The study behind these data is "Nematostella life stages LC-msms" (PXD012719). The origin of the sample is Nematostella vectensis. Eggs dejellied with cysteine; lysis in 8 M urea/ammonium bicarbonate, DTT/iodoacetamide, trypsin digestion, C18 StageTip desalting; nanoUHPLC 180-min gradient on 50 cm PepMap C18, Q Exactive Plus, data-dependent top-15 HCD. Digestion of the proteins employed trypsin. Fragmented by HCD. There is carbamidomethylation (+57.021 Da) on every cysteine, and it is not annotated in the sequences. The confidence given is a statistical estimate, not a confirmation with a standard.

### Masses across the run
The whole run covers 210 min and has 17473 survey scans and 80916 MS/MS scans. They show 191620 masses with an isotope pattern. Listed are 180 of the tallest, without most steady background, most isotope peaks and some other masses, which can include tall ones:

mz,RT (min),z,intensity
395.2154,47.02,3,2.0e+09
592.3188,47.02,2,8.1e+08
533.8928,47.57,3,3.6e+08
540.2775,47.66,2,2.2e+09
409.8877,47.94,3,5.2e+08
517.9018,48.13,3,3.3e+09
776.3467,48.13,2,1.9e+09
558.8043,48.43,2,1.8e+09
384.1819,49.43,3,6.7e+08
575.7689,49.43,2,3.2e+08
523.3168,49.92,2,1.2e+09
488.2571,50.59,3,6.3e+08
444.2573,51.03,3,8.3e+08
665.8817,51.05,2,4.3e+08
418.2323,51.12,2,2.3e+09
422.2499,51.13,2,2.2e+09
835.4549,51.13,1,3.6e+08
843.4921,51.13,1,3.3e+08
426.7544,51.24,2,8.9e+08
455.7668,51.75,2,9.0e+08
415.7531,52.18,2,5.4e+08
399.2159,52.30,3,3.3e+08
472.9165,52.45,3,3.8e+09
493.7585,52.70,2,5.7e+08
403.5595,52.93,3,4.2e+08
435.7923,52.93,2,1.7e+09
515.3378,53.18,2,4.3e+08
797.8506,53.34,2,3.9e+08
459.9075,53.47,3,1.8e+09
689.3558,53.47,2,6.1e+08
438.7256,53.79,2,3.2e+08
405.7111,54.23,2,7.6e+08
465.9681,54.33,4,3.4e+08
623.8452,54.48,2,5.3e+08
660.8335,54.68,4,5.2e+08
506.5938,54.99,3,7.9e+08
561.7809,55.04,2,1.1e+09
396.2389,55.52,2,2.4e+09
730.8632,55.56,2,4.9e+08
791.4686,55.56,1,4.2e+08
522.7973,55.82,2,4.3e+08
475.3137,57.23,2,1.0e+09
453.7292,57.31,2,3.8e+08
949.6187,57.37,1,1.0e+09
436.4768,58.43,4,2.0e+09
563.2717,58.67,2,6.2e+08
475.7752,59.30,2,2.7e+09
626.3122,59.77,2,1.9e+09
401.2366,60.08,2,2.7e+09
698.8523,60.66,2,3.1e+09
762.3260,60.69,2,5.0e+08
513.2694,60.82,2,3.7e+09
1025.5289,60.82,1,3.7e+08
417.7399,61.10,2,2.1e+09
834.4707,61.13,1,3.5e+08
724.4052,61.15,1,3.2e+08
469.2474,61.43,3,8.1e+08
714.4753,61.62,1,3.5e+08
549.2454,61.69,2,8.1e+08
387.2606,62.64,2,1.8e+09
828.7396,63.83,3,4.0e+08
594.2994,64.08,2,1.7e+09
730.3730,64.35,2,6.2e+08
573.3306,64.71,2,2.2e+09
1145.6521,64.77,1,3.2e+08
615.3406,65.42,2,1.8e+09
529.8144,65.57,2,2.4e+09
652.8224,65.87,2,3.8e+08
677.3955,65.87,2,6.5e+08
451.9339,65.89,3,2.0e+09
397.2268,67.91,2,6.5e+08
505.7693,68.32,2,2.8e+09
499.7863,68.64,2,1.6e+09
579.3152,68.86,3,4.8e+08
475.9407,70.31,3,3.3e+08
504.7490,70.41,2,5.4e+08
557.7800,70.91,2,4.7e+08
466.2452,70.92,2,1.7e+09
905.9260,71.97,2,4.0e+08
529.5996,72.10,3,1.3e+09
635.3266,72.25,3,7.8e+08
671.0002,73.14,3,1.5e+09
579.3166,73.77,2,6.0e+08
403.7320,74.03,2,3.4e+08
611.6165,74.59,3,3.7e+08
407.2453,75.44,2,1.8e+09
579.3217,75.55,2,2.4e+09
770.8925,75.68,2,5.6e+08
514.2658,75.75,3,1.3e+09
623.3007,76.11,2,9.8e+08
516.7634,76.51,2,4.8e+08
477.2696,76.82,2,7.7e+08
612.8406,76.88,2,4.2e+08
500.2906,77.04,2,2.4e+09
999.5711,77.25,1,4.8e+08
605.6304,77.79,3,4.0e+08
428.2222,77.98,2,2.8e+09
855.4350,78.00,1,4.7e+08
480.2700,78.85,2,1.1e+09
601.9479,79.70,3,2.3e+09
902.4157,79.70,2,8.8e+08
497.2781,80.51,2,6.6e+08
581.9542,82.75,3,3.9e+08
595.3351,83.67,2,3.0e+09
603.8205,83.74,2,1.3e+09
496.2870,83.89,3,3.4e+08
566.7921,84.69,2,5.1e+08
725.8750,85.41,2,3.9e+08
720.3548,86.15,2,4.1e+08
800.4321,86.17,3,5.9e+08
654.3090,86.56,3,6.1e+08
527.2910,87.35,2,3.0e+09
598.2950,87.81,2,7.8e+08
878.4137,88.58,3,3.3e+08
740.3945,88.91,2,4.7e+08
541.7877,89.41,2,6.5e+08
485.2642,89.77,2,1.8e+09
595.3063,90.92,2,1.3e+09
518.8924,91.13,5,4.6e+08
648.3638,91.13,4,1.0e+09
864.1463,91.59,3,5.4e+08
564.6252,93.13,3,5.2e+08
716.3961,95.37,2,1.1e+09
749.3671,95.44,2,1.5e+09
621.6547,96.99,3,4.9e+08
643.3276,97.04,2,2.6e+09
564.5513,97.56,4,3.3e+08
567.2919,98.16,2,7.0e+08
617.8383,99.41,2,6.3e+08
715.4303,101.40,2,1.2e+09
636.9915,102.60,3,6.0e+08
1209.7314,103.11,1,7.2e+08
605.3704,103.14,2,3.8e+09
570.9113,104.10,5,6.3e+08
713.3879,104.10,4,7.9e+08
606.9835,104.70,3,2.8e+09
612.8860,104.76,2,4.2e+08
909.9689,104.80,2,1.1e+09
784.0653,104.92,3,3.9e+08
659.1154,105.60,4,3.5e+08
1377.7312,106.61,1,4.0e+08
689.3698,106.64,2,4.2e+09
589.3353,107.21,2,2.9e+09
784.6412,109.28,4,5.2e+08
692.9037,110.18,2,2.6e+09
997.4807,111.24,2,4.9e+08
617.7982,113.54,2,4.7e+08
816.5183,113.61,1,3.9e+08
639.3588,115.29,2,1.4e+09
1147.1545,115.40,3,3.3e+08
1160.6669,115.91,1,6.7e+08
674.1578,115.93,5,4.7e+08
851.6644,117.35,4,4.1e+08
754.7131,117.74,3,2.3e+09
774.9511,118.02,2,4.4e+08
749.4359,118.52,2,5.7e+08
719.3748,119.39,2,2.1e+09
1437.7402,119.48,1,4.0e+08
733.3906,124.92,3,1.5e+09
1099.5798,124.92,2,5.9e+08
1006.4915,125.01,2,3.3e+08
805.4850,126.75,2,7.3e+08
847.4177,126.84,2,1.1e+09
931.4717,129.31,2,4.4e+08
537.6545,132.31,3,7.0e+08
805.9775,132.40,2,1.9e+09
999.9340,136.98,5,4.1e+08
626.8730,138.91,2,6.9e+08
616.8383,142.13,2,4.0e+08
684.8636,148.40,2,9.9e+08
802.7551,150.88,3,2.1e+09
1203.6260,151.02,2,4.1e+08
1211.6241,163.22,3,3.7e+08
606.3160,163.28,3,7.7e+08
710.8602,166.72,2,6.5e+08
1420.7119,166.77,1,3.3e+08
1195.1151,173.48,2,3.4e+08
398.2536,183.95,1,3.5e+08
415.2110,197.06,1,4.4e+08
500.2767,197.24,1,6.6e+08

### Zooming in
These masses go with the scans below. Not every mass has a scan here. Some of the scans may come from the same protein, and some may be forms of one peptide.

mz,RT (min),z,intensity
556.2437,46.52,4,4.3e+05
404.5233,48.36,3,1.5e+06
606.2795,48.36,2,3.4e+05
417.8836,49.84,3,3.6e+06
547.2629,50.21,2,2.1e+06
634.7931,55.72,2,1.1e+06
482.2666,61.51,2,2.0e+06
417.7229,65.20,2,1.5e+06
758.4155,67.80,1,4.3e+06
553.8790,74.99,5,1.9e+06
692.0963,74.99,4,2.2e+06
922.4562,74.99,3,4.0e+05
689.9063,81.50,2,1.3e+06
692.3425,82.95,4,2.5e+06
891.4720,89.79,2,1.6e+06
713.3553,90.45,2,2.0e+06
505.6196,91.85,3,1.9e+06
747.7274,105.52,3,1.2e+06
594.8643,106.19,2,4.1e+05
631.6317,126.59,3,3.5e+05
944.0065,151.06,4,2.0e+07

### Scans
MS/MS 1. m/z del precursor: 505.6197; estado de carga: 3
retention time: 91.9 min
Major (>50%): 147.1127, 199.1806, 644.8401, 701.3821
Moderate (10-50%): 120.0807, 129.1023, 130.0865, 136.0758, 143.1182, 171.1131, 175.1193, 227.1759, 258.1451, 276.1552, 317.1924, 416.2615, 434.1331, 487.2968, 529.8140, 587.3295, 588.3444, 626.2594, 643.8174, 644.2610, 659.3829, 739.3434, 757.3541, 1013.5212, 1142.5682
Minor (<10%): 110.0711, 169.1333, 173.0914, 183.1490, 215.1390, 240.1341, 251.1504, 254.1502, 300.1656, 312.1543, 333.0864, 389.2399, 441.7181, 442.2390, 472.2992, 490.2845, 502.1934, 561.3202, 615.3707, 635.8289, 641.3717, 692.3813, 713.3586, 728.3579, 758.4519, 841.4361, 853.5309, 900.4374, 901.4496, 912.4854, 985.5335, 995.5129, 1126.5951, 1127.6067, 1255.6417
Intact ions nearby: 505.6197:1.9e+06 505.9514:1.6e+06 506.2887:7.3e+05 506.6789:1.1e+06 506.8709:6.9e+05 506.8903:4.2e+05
Fragment matches: {"y(1)": 147.1127, "y(2)": 276.1552, "y(3)": 389.2399, "y(4)": 490.2845, "y(5)": 561.3202, "y(8)++": 472.2992, "y(9)++": 529.8140, "y(10)++": 587.3295, "y(11)++": 644.8401, "y(12)++": 701.3821, "b(2)": 227.1759, "b(6)": 728.3579, "b(7)": 841.4361, "y(1)-H2O": 129.1023, "y(1)-NH3": 130.0865, "y(2)-H2O": 258.1451, "y(11)-H2O++": 635.8289, "y(12)-H2O++": 692.3813, "a(2)": 199.1806, "internal AT": 173.0914, "internal TL": 215.1390}
Suggested sequence: ILDDDRIIATLEK
Estimated confidence: 99%
Could also be: nothing close

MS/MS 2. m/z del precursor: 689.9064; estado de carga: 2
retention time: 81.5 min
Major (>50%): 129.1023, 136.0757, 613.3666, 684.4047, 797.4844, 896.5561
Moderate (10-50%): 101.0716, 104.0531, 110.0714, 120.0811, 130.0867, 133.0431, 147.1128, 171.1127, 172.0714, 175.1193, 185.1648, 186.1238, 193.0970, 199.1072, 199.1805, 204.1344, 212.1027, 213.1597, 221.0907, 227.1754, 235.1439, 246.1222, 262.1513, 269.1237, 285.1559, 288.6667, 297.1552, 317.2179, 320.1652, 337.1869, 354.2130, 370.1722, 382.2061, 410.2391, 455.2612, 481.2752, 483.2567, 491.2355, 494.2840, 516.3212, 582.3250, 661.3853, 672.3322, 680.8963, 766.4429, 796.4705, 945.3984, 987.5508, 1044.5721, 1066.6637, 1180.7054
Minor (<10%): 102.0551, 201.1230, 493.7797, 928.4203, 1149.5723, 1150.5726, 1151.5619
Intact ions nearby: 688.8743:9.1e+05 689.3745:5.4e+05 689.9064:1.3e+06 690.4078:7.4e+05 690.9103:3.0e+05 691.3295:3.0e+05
Fragment matches: {"y(1)": 147.1128, "y(2)": 204.1344, "y(3)": 317.2179, "y(6)": 613.3666, "y(7)": 684.4047, "y(8)": 797.4844, "y(9)": 896.5561, "y(11)": 1066.6637, "y(12)": 1180.7054, "b(2)": 199.1072, "b(4)": 370.1722, "b(5)": 483.2567, "b(6)": 582.3250, "b(8)": 766.4429, "y(1)-H2O": 129.1023, "y(1)-NH3": 130.0867, "y(2)-H2O": 186.1238, "a(2)": 171.1127, "a(3)": 285.1559, "a(5)": 455.2612, "p-H2O++": 680.8963, "internal NG": 172.0714, "internal IV-CO": 185.1648, "internal PN": 212.1027, "internal IV": 213.1597, "internal PNG": 269.1237, "internal PAQ": 297.1552, "internal PNGI": 382.2061, "internal PAQL": 410.2391, "internal PNGIV": 481.2752, "Imm-Q": 101.0716}
Suggested sequence: TPNGIVLAPAQLGK
Estimated confidence: 99%
Could also be: nothing close

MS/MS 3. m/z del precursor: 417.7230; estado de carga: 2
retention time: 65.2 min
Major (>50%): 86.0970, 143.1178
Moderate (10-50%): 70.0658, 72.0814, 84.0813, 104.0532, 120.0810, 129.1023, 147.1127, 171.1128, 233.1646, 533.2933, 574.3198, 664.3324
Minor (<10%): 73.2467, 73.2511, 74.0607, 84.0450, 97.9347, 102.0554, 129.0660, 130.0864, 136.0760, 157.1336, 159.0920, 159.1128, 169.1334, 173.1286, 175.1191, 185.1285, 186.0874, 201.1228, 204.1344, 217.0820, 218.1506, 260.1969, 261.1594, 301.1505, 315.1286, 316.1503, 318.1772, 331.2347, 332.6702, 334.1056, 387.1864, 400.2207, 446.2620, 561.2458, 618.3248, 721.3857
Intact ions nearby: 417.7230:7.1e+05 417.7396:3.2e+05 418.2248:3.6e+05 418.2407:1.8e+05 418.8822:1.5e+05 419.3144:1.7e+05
Fragment matches: {"y(1)": 147.1127, "y(2)": 218.1506, "y(3)": 331.2347, "y(4)": 446.2620, "y(5)": 533.2933, "y(6)": 664.3324, "y(6)++": 332.6702, "b(2)": 171.1128, "y(1)-H2O": 129.1023, "y(1)-NH3": 130.0864, "y(2)-NH3": 201.1228, "a(2)": 143.1178, "internal LA-CO": 157.1336, "internal LA": 185.1285, "internal SDL": 316.1503, "internal MSD": 334.1056, "internal SDLA": 387.1864, "Imm-K-NH3": 84.0813, "Imm-L/I": 86.0970, "Imm-M": 104.0532}
Suggested sequence: GLMSDLAK
Estimated confidence: 99%
Could also be: nothing close

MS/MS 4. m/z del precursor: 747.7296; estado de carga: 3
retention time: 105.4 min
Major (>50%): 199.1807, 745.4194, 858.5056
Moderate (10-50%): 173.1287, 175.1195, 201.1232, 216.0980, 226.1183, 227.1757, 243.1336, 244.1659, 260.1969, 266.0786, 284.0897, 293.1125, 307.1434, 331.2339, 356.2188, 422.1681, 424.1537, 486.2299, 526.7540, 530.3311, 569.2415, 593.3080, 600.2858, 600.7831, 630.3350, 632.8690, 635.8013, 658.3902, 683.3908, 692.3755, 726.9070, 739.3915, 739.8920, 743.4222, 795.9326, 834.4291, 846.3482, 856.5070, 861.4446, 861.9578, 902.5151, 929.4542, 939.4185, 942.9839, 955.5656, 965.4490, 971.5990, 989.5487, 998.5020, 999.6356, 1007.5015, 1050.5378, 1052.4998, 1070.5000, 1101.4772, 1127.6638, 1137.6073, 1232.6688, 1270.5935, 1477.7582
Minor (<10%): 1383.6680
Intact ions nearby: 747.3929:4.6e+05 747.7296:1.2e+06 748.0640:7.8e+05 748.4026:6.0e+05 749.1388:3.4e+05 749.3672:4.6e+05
Fragment matches: {"y(2)": 260.1969, "y(3)": 331.2339, "y(5)": 530.3311, "y(6)": 658.3902, "y(7)": 745.4194, "y(8)": 858.5056, "b(2)": 201.1232, "b(8)": 965.4490, "b(10)++": 600.2858, "b(11)": 1270.5935, "b(11)++": 635.8013, "b(12)": 1383.6680, "a(2)": 173.1287, "b(10)++ isotope": 600.7831}
Suggested sequence: SISQYKEEYAALISQAQAIK
Estimated confidence: 99%
Could also be: nothing close
Probably co-isolated: IIEYMISSADKSPLVSMTVR, 3+, precursor 747.39. Ions: y(1) 175.1195, b(2) 227.1757, b(3) 356.2188, y(5) 593.3080, y(6) 692.3755, y(8) 902.5151, y(9) 989.5487, y(11) 1232.6688

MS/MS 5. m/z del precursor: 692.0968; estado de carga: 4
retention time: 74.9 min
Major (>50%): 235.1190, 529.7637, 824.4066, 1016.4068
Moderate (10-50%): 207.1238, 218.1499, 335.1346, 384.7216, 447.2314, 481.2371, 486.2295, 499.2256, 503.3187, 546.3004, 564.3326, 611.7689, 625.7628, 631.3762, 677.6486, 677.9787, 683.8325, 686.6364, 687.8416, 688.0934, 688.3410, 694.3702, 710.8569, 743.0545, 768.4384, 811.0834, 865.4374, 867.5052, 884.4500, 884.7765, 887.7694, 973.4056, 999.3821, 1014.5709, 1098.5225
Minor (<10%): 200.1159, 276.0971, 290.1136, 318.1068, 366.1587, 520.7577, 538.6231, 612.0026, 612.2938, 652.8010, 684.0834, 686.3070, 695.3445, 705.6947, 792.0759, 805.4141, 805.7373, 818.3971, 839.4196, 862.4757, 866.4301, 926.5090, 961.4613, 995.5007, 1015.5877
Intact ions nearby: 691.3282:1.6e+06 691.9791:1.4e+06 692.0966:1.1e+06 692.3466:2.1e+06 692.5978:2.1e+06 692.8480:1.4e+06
Fragment matches: {"y(2)": 218.1499, "y(5)": 503.3187, "y(6)": 631.3762, "y(7)": 768.4384, "y(7)++": 384.7216, "y(8)": 867.5052, "y(9)": 1014.5709, "y(10)++": 564.3326, "y(14)+++": 538.6231, "y(19)+++": 743.0545, "y(20)+++": 792.0759, "y(21)+++": 811.0834, "y(22)+++": 865.4374, "y(23)+++": 884.4500, "b(3)": 335.1346, "b(3)-NH3": 318.1068, "p-NH3++++": 687.8416, "p-NH3++++ isotope": 688.0934, "p-NH3++++ 2nd isotope": 688.3410, "y(23)+++ isotope": 884.7765}
Suggested sequence: NGYGFINRDDNKEDIFVHQTAIAK
Estimated confidence: 99%
Could also be: nothing close

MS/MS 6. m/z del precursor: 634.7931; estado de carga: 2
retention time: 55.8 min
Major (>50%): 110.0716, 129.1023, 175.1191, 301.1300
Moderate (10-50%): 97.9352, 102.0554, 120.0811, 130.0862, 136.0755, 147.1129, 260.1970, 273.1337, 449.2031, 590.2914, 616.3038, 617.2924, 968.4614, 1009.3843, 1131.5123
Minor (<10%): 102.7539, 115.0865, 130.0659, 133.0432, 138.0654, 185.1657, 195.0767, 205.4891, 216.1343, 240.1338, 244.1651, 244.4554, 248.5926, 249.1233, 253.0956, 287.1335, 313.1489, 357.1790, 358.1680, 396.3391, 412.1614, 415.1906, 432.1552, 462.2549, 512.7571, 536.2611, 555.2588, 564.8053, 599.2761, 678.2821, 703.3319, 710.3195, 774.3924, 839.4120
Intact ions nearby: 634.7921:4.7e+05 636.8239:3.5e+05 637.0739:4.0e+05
Fragment matches: {"y(1)": 147.1129, "y(2)": 260.1970, "y(4)": 462.2549, "y(7)": 839.4120, "y(8)": 968.4614, "y(9)": 1131.5123, "b(2)": 301.1300, "b(5)": 678.2821, "b(8)": 1009.3843, "y(1)-H2O": 129.1023, "y(1)-NH3": 130.0862, "b(3)-H2O": 412.1614, "a(2)": 273.1337, "internal FT": 249.1233, "Imm-E": 102.0554, "Imm-H": 110.0716, "Imm-F": 120.0811, "Imm-Y": 136.0755}
Suggested sequence: HYEFTESDLK
Estimated confidence: 99%
Could also be: nothing close

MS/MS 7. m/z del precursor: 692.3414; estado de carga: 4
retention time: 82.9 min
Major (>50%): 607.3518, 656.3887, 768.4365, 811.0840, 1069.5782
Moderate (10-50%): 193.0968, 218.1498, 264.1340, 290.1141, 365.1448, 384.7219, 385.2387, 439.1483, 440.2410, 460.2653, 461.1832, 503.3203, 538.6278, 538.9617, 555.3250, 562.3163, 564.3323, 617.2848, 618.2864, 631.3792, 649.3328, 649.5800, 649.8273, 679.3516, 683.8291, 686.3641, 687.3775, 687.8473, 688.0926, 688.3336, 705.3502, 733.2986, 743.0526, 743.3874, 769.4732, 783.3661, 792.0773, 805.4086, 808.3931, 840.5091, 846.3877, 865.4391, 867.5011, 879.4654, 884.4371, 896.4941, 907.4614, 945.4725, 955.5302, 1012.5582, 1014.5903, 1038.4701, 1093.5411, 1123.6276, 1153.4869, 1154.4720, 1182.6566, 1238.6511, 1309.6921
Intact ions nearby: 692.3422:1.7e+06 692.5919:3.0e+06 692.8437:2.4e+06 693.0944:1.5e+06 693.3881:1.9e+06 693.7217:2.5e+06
Compared with scan 5, the neutral mass is about 0.98 Da heavier. Shared peaks include that scan's y(8), y(10)++, y(14)+++, y(19)+++, y(20)+++, y(21)+++, y(22)+++ and y(23)+++.
Fragment matches: {"y(2)": 218.1498, "y(5)": 503.3203, "y(6)": 631.3792, "y(7)": 768.4365, "y(7)++": 384.7219, "y(8)": 867.5011, "y(10)++": 564.3323, "y(12)++": 686.3641, "y(14)+++": 538.6278, "y(18)+++": 705.3502, "y(19)+++": 743.0526, "y(20)+++": 792.0773, "y(21)+++": 811.0840, "y(22)+++": 865.4391, "y(22)++++": 649.3328, "y(23)+++": 884.4371, "b(9)": 1038.4701, "b(10)": 1153.4869, "y(4)-NH3": 385.2387, "y(10)-H2O++": 555.3250, "p-H2O++++": 687.8473, "p-NH3++++": 688.0926, "y(14)+++ isotope": 538.9617, "y(22)++++ isotope": 649.5800, "y(22)++++ 2nd isotope": 649.8273, "y(19)+++ isotope": 743.3874}
Suggested sequence: N[Deamidated]GYGFINRDDNKEDIFVHQTAIAK
Estimated confidence: 70%
Could also be: NGYGFIN[Deamidated]RDDNKEDIFVHQTAIAK [10%]
Same sequence; the site is what is uncertain.

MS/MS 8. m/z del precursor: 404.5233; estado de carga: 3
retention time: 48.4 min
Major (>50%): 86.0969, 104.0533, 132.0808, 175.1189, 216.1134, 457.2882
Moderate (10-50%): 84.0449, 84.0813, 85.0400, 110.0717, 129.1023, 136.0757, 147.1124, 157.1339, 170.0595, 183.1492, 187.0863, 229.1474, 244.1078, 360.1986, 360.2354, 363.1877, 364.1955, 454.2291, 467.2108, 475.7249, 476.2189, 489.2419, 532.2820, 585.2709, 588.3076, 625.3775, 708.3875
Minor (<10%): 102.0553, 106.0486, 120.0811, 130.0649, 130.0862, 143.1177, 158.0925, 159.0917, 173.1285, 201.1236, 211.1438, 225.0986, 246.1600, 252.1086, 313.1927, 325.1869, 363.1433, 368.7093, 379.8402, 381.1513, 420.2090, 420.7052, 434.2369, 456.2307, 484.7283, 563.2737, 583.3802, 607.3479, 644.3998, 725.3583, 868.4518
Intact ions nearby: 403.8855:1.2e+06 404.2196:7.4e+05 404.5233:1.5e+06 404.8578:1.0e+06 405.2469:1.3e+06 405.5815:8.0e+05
Fragment matches: {"y(1)": 175.1189, "y(3)": 360.1986, "y(4)": 489.2419, "y(5)": 588.3076, "y(6)++": 363.1877, "y(7)++": 420.2090, "y(8)++": 484.7283, "b(2)": 244.1078, "y(1)-NH3": 158.0925, "y(8)-H2O++": 475.7249, "y(8)-NH3++": 476.2189, "a(2)": 216.1134, "internal ENH-H2O": 363.1433, "internal ENH": 381.1513, "Imm-E-H2O": 84.0449, "Imm-E": 102.0553, "Imm-H": 110.0717, "Imm-W": 159.0917}
Suggested sequence: GWENHVEGQR
Estimated confidence: 99%
Could also be: nothing close

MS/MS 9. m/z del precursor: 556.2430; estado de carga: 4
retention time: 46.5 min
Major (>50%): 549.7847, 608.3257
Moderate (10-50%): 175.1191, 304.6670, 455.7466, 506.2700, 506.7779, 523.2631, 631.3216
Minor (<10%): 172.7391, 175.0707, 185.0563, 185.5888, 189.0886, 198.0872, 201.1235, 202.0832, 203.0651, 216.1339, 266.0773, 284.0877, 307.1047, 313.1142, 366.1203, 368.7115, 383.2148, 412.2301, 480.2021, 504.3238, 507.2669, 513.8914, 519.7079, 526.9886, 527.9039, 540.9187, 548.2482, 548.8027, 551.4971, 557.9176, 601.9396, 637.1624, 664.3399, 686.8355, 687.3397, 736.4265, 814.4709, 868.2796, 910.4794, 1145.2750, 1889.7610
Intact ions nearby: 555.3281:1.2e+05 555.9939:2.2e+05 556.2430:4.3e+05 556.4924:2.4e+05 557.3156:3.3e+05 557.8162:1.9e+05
Fragment matches: no assignments
Suggested sequence: no peptide assigned

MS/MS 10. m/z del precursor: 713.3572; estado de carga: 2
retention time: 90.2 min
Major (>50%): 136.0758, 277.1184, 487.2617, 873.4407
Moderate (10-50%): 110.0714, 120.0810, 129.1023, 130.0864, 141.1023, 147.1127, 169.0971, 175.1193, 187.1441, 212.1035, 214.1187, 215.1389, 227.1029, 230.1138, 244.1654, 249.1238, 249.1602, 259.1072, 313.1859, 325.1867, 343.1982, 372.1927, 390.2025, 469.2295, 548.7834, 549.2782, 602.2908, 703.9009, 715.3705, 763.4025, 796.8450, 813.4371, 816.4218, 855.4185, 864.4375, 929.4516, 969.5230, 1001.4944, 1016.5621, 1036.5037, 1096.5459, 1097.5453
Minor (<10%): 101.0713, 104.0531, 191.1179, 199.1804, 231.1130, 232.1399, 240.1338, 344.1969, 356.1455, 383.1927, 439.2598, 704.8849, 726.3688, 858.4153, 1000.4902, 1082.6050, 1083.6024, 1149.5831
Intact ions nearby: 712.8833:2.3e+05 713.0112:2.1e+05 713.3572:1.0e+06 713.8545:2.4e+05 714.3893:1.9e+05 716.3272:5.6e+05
Fragment matches: {"y(1)": 175.1193, "y(4)": 487.2617, "y(5)": 602.2908, "y(6)": 715.3705, "y(7)": 816.4218, "y(8)": 873.4407, "y(10)": 1149.5831, "b(2)": 277.1184, "b(3)": 390.2025, "b(9)": 1036.5037, "b(2)-H2O": 259.1072, "b(3)-H2O": 372.1927, "a(2)": 249.1238, "internal TL-CO": 187.1441, "internal PN": 212.1035, "internal TL": 215.1389, "Imm-F": 120.0810, "Imm-Y": 136.0758}
Suggested sequence: EFLYGTLDPNTR
Estimated confidence: 99%
Could also be: nothing close
Probably co-isolated: QTLLGVTPEELPK, 2+, precursor 712.91. Ions: y(1) 147.1127, b(2) 230.1138, y(2) 244.1654, b(3) 343.1982, y(7) 813.4371, y(9) 969.5230, y(10) 1082.6050

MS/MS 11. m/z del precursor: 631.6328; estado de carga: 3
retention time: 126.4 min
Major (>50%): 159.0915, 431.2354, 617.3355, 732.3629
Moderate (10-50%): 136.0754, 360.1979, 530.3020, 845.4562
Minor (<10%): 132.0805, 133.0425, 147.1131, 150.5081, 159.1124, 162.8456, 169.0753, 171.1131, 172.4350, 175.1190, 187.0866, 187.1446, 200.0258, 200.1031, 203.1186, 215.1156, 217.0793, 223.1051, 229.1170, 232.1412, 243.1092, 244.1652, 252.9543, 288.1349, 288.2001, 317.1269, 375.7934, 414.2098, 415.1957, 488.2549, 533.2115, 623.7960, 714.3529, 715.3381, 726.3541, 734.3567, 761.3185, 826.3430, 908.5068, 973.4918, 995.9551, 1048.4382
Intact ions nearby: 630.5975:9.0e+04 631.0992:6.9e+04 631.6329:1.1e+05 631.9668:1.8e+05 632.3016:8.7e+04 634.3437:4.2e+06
Fragment matches: {"y(1)": 175.1190, "y(2)": 232.1412, "y(3)": 360.1979, "y(4)": 431.2354, "y(5)": 530.3020, "y(6)": 617.3355, "y(7)": 732.3629, "y(8)": 845.4562, "b(3)": 317.1269, "b(7)": 761.3185, "b(9)": 1048.4382, "y(2)-NH3": 215.1156, "y(4)-NH3": 414.2098, "y(7)-H2O": 714.3529, "y(7)-NH3": 715.3381, "internal VA": 171.1131, "internal AQ": 200.1031, "internal LD": 229.1170, "internal TW": 288.1349, "internal WLD": 415.1957, "Imm-C(cam)": 133.0425, "Imm-W": 159.0915}
Suggested sequence: VGCDTLDTWLDSVAQGR
Estimated confidence: 99%
Could also be: nothing close

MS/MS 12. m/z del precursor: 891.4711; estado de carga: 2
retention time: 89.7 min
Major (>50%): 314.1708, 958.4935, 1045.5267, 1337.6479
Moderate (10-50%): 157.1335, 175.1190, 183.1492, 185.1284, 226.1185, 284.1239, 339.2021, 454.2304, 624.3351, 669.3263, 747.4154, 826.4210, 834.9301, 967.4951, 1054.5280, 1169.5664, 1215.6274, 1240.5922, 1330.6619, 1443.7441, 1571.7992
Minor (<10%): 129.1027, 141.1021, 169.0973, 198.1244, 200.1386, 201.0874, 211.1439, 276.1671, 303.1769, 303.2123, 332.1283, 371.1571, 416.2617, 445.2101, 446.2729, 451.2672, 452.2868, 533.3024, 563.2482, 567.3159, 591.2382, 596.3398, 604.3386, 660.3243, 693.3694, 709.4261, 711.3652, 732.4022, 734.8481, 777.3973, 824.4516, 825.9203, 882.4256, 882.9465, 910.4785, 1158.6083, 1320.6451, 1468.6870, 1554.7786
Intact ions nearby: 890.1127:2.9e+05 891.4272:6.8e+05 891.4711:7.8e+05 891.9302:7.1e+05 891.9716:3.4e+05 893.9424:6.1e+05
Fragment matches: {"y(1)": 175.1190, "y(2)": 276.1671, "y(4)": 446.2729, "y(5)": 533.3024, "y(6)": 604.3386, "y(7)": 732.4022, "y(9)": 958.4935, "y(10)": 1045.5267, "y(11)": 1158.6083, "y(12)": 1215.6274, "y(13)": 1330.6619, "y(14)": 1443.7441, "y(15)": 1571.7992, "y(16)++": 834.9301, "b(2)": 211.1439, "b(3)": 339.2021, "b(4)": 452.2868, "b(5)": 567.3159, "b(6)": 624.3351, "b(8)": 824.4516, "y(15)-NH3": 1554.7786, "y(15)-H2O++": 777.3973, "y(16)-H2O++": 825.9203, "y(16)-NH3++": 826.4210, "a(2)": 183.1492, "a(6)": 596.3398, "internal PQ-CO": 198.1244, "internal PQ": 226.1185, "internal PQID": 454.2304}
Suggested sequence: IPQIDGLSPEQASGITR
Estimated confidence: 99%
Could also be: nothing close
Probably co-isolated: LAEMPADSGYPAYLGAR, 2+, precursor 891.42. Ions: b(2) 185.1284, y(3) 303.1769, b(3) 314.1708, y(4) 416.2617, b(4) 445.2101, y(7) 747.4154, y(8) 910.4785, y(9) 967.4951, y(10) 1054.5280, y(12) 1240.5922, y(13) 1337.6479, y(14) 1468.6870

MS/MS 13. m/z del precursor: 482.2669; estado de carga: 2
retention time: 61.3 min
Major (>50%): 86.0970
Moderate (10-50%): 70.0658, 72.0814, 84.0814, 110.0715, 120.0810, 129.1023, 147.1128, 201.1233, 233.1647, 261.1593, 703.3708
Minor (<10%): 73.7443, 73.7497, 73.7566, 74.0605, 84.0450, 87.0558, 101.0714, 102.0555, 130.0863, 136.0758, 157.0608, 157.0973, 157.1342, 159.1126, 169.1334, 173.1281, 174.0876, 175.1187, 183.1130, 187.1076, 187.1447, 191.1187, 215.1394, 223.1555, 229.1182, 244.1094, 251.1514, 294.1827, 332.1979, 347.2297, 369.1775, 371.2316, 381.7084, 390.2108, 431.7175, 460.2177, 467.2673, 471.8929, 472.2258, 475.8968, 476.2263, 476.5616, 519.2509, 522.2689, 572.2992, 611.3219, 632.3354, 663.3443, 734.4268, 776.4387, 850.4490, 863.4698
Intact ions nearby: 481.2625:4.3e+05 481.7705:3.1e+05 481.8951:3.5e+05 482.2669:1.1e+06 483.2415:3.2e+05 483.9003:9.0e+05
Fragment matches: {"y(1)": 175.1187, "y(3)": 390.2108, "y(4)": 519.2509, "y(5)": 632.3354, "y(6)": 703.3708, "y(7)": 850.4490, "b(2)": 261.1593, "b(3)": 332.1979, "a(2)": 233.1647, "Imm-E-H2O": 84.0450, "Imm-L/I": 86.0970, "Imm-Q": 101.0714, "Imm-E": 102.0555, "Imm-F": 120.0810}
Suggested sequence: IFAIESQR
Estimated confidence: 99%
Could also be: nothing close

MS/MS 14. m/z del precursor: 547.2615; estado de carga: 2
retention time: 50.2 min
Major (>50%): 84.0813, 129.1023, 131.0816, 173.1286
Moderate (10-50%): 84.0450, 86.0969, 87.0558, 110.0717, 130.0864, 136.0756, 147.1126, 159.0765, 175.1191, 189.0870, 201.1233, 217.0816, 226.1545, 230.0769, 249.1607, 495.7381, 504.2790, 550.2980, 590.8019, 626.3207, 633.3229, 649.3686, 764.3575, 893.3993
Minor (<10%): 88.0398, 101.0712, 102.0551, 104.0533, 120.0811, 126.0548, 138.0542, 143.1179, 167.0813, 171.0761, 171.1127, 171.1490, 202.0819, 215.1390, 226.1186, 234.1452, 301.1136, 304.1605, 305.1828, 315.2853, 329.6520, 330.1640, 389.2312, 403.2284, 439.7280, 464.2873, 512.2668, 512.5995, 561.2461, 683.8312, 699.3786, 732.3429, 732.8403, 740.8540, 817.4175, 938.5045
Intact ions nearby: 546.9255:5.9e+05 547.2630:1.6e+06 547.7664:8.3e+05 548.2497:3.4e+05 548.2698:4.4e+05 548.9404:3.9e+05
Fragment matches: {"y(1)": 147.1126, "y(2)": 234.1452, "y(3)": 305.1828, "y(5)": 504.2790, "y(6)": 633.3229, "y(7)": 764.3575, "y(8)": 893.3993, "b(2)": 201.1233, "b(3)": 330.1640, "y(1)-H2O": 129.1023, "y(1)-NH3": 130.0864, "a(2)": 173.1286, "Imm-E-H2O": 84.0450, "Imm-K-NH3": 84.0813, "Imm-L/I": 86.0969, "Imm-Q": 101.0712, "Imm-E": 102.0551, "Imm-M": 104.0533}
Suggested sequence: SLEMEAQASK
Estimated confidence: 99%
Could also be: nothing close

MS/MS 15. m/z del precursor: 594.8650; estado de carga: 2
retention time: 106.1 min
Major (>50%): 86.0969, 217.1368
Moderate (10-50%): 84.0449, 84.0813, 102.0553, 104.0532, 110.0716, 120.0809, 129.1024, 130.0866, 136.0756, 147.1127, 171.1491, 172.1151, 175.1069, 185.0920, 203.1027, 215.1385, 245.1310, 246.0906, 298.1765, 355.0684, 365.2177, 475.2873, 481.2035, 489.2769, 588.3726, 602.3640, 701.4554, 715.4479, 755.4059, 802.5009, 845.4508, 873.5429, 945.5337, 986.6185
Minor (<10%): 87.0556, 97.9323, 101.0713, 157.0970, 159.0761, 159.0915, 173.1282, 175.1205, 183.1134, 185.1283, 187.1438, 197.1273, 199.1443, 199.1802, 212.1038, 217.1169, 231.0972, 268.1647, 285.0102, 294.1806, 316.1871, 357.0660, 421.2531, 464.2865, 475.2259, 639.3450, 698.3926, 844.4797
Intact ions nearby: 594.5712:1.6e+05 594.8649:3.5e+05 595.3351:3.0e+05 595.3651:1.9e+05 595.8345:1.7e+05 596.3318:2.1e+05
Fragment matches: {"y(1)": 147.1127, "y(5)": 475.2873, "y(6)": 588.3726, "y(7)": 701.4554, "y(8)": 802.5009, "y(9)": 873.5429, "y(10)": 986.6185, "b(2)": 203.1027, "b(3)": 316.1871, "y(1)-H2O": 129.1024, "y(1)-NH3": 130.0866, "b(2)-H2O": 185.0920, "b(3)-H2O": 298.1765, "a(2)": 175.1069, "Imm-K-NH3": 84.0813, "Imm-L/I": 86.0969}
Suggested sequence: TTLATLLAASVK
Estimated confidence: 99%
Could also be: nothing close
Probably co-isolated: MITEIITNVR, 2+, precursor 595.34. Ions: y(1) 175.1205, b(2) 245.1310, y(4) 489.2769, y(5) 602.3640, y(6) 715.4479, y(8) 945.5337

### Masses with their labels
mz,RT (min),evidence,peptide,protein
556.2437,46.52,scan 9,not assigned,-
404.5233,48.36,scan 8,GWENHVEGQR,"Dynein heavy chain, cytoplasmic (A7RXA1)"
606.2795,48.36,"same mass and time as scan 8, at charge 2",GWENHVEGQR,"Dynein heavy chain, cytoplasmic (A7RXA1)"
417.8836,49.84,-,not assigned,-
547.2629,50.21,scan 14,SLEMEAQASK,"Dynein heavy chain, cytoplasmic (A7RXA1)"
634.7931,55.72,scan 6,HYEFTESDLK,"Dynein heavy chain, cytoplasmic (A7RXA1)"
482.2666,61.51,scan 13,IFAIESQR,"Dynein heavy chain, cytoplasmic (A7RXA1)"
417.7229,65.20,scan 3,GLMSDLAK,"Dynein heavy chain, cytoplasmic (A7RXA1)"
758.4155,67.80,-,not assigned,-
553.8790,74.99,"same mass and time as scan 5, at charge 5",NGYGFINRDDNKEDIFVHQTAIAK,CSD domain-containing protein (A7S475)
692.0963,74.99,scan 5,NGYGFINRDDNKEDIFVHQTAIAK,CSD domain-containing protein (A7S475)
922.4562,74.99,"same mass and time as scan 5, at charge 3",NGYGFINRDDNKEDIFVHQTAIAK,CSD domain-containing protein (A7S475)
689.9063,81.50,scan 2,TPNGIVLAPAQLGK,"Dynein heavy chain, cytoplasmic (A7RXA1)"
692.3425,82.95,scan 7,N[Deamidated]GYGFINRDDNKEDIFVHQTAIAK (site uncertain),CSD domain-containing protein (A7S475)
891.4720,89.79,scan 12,IPQIDGLSPEQASGITR,"Dynein heavy chain, cytoplasmic (A7RXA1)"
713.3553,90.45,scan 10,EFLYGTLDPNTR,"Dynein heavy chain, cytoplasmic (A7RXA1)"
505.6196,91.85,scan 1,ILDDDRIIATLEK,"Dynein heavy chain, cytoplasmic (A7RXA1)"
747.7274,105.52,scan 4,SISQYKEEYAALISQAQAIK,"Dynein heavy chain, cytoplasmic (A7RXA1)"
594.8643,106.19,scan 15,TTLATLLAASVK,"Dynein heavy chain, cytoplasmic (A7RXA1)"
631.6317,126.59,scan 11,VGCDTLDTWLDSVAQGR,"Dynein heavy chain, cytoplasmic (A7RXA1)"
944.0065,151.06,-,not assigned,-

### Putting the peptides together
- Scans 1, 2, 3, 4, 6, 8, 10, 11, 12, 13, 14 and 15: 12 peptides of Dynein heavy chain, cytoplasmic (NEMVEDRAFT_v1g241316, A7RXA1). These scans cover residues 678-687, 723-730, 1717-1728, 2264-2275, 2644-2657, 3418-3427, 3443-3462, 3760-3772, 3920-3936, 4204-4230 and 4451-4458 of its 4655 residues.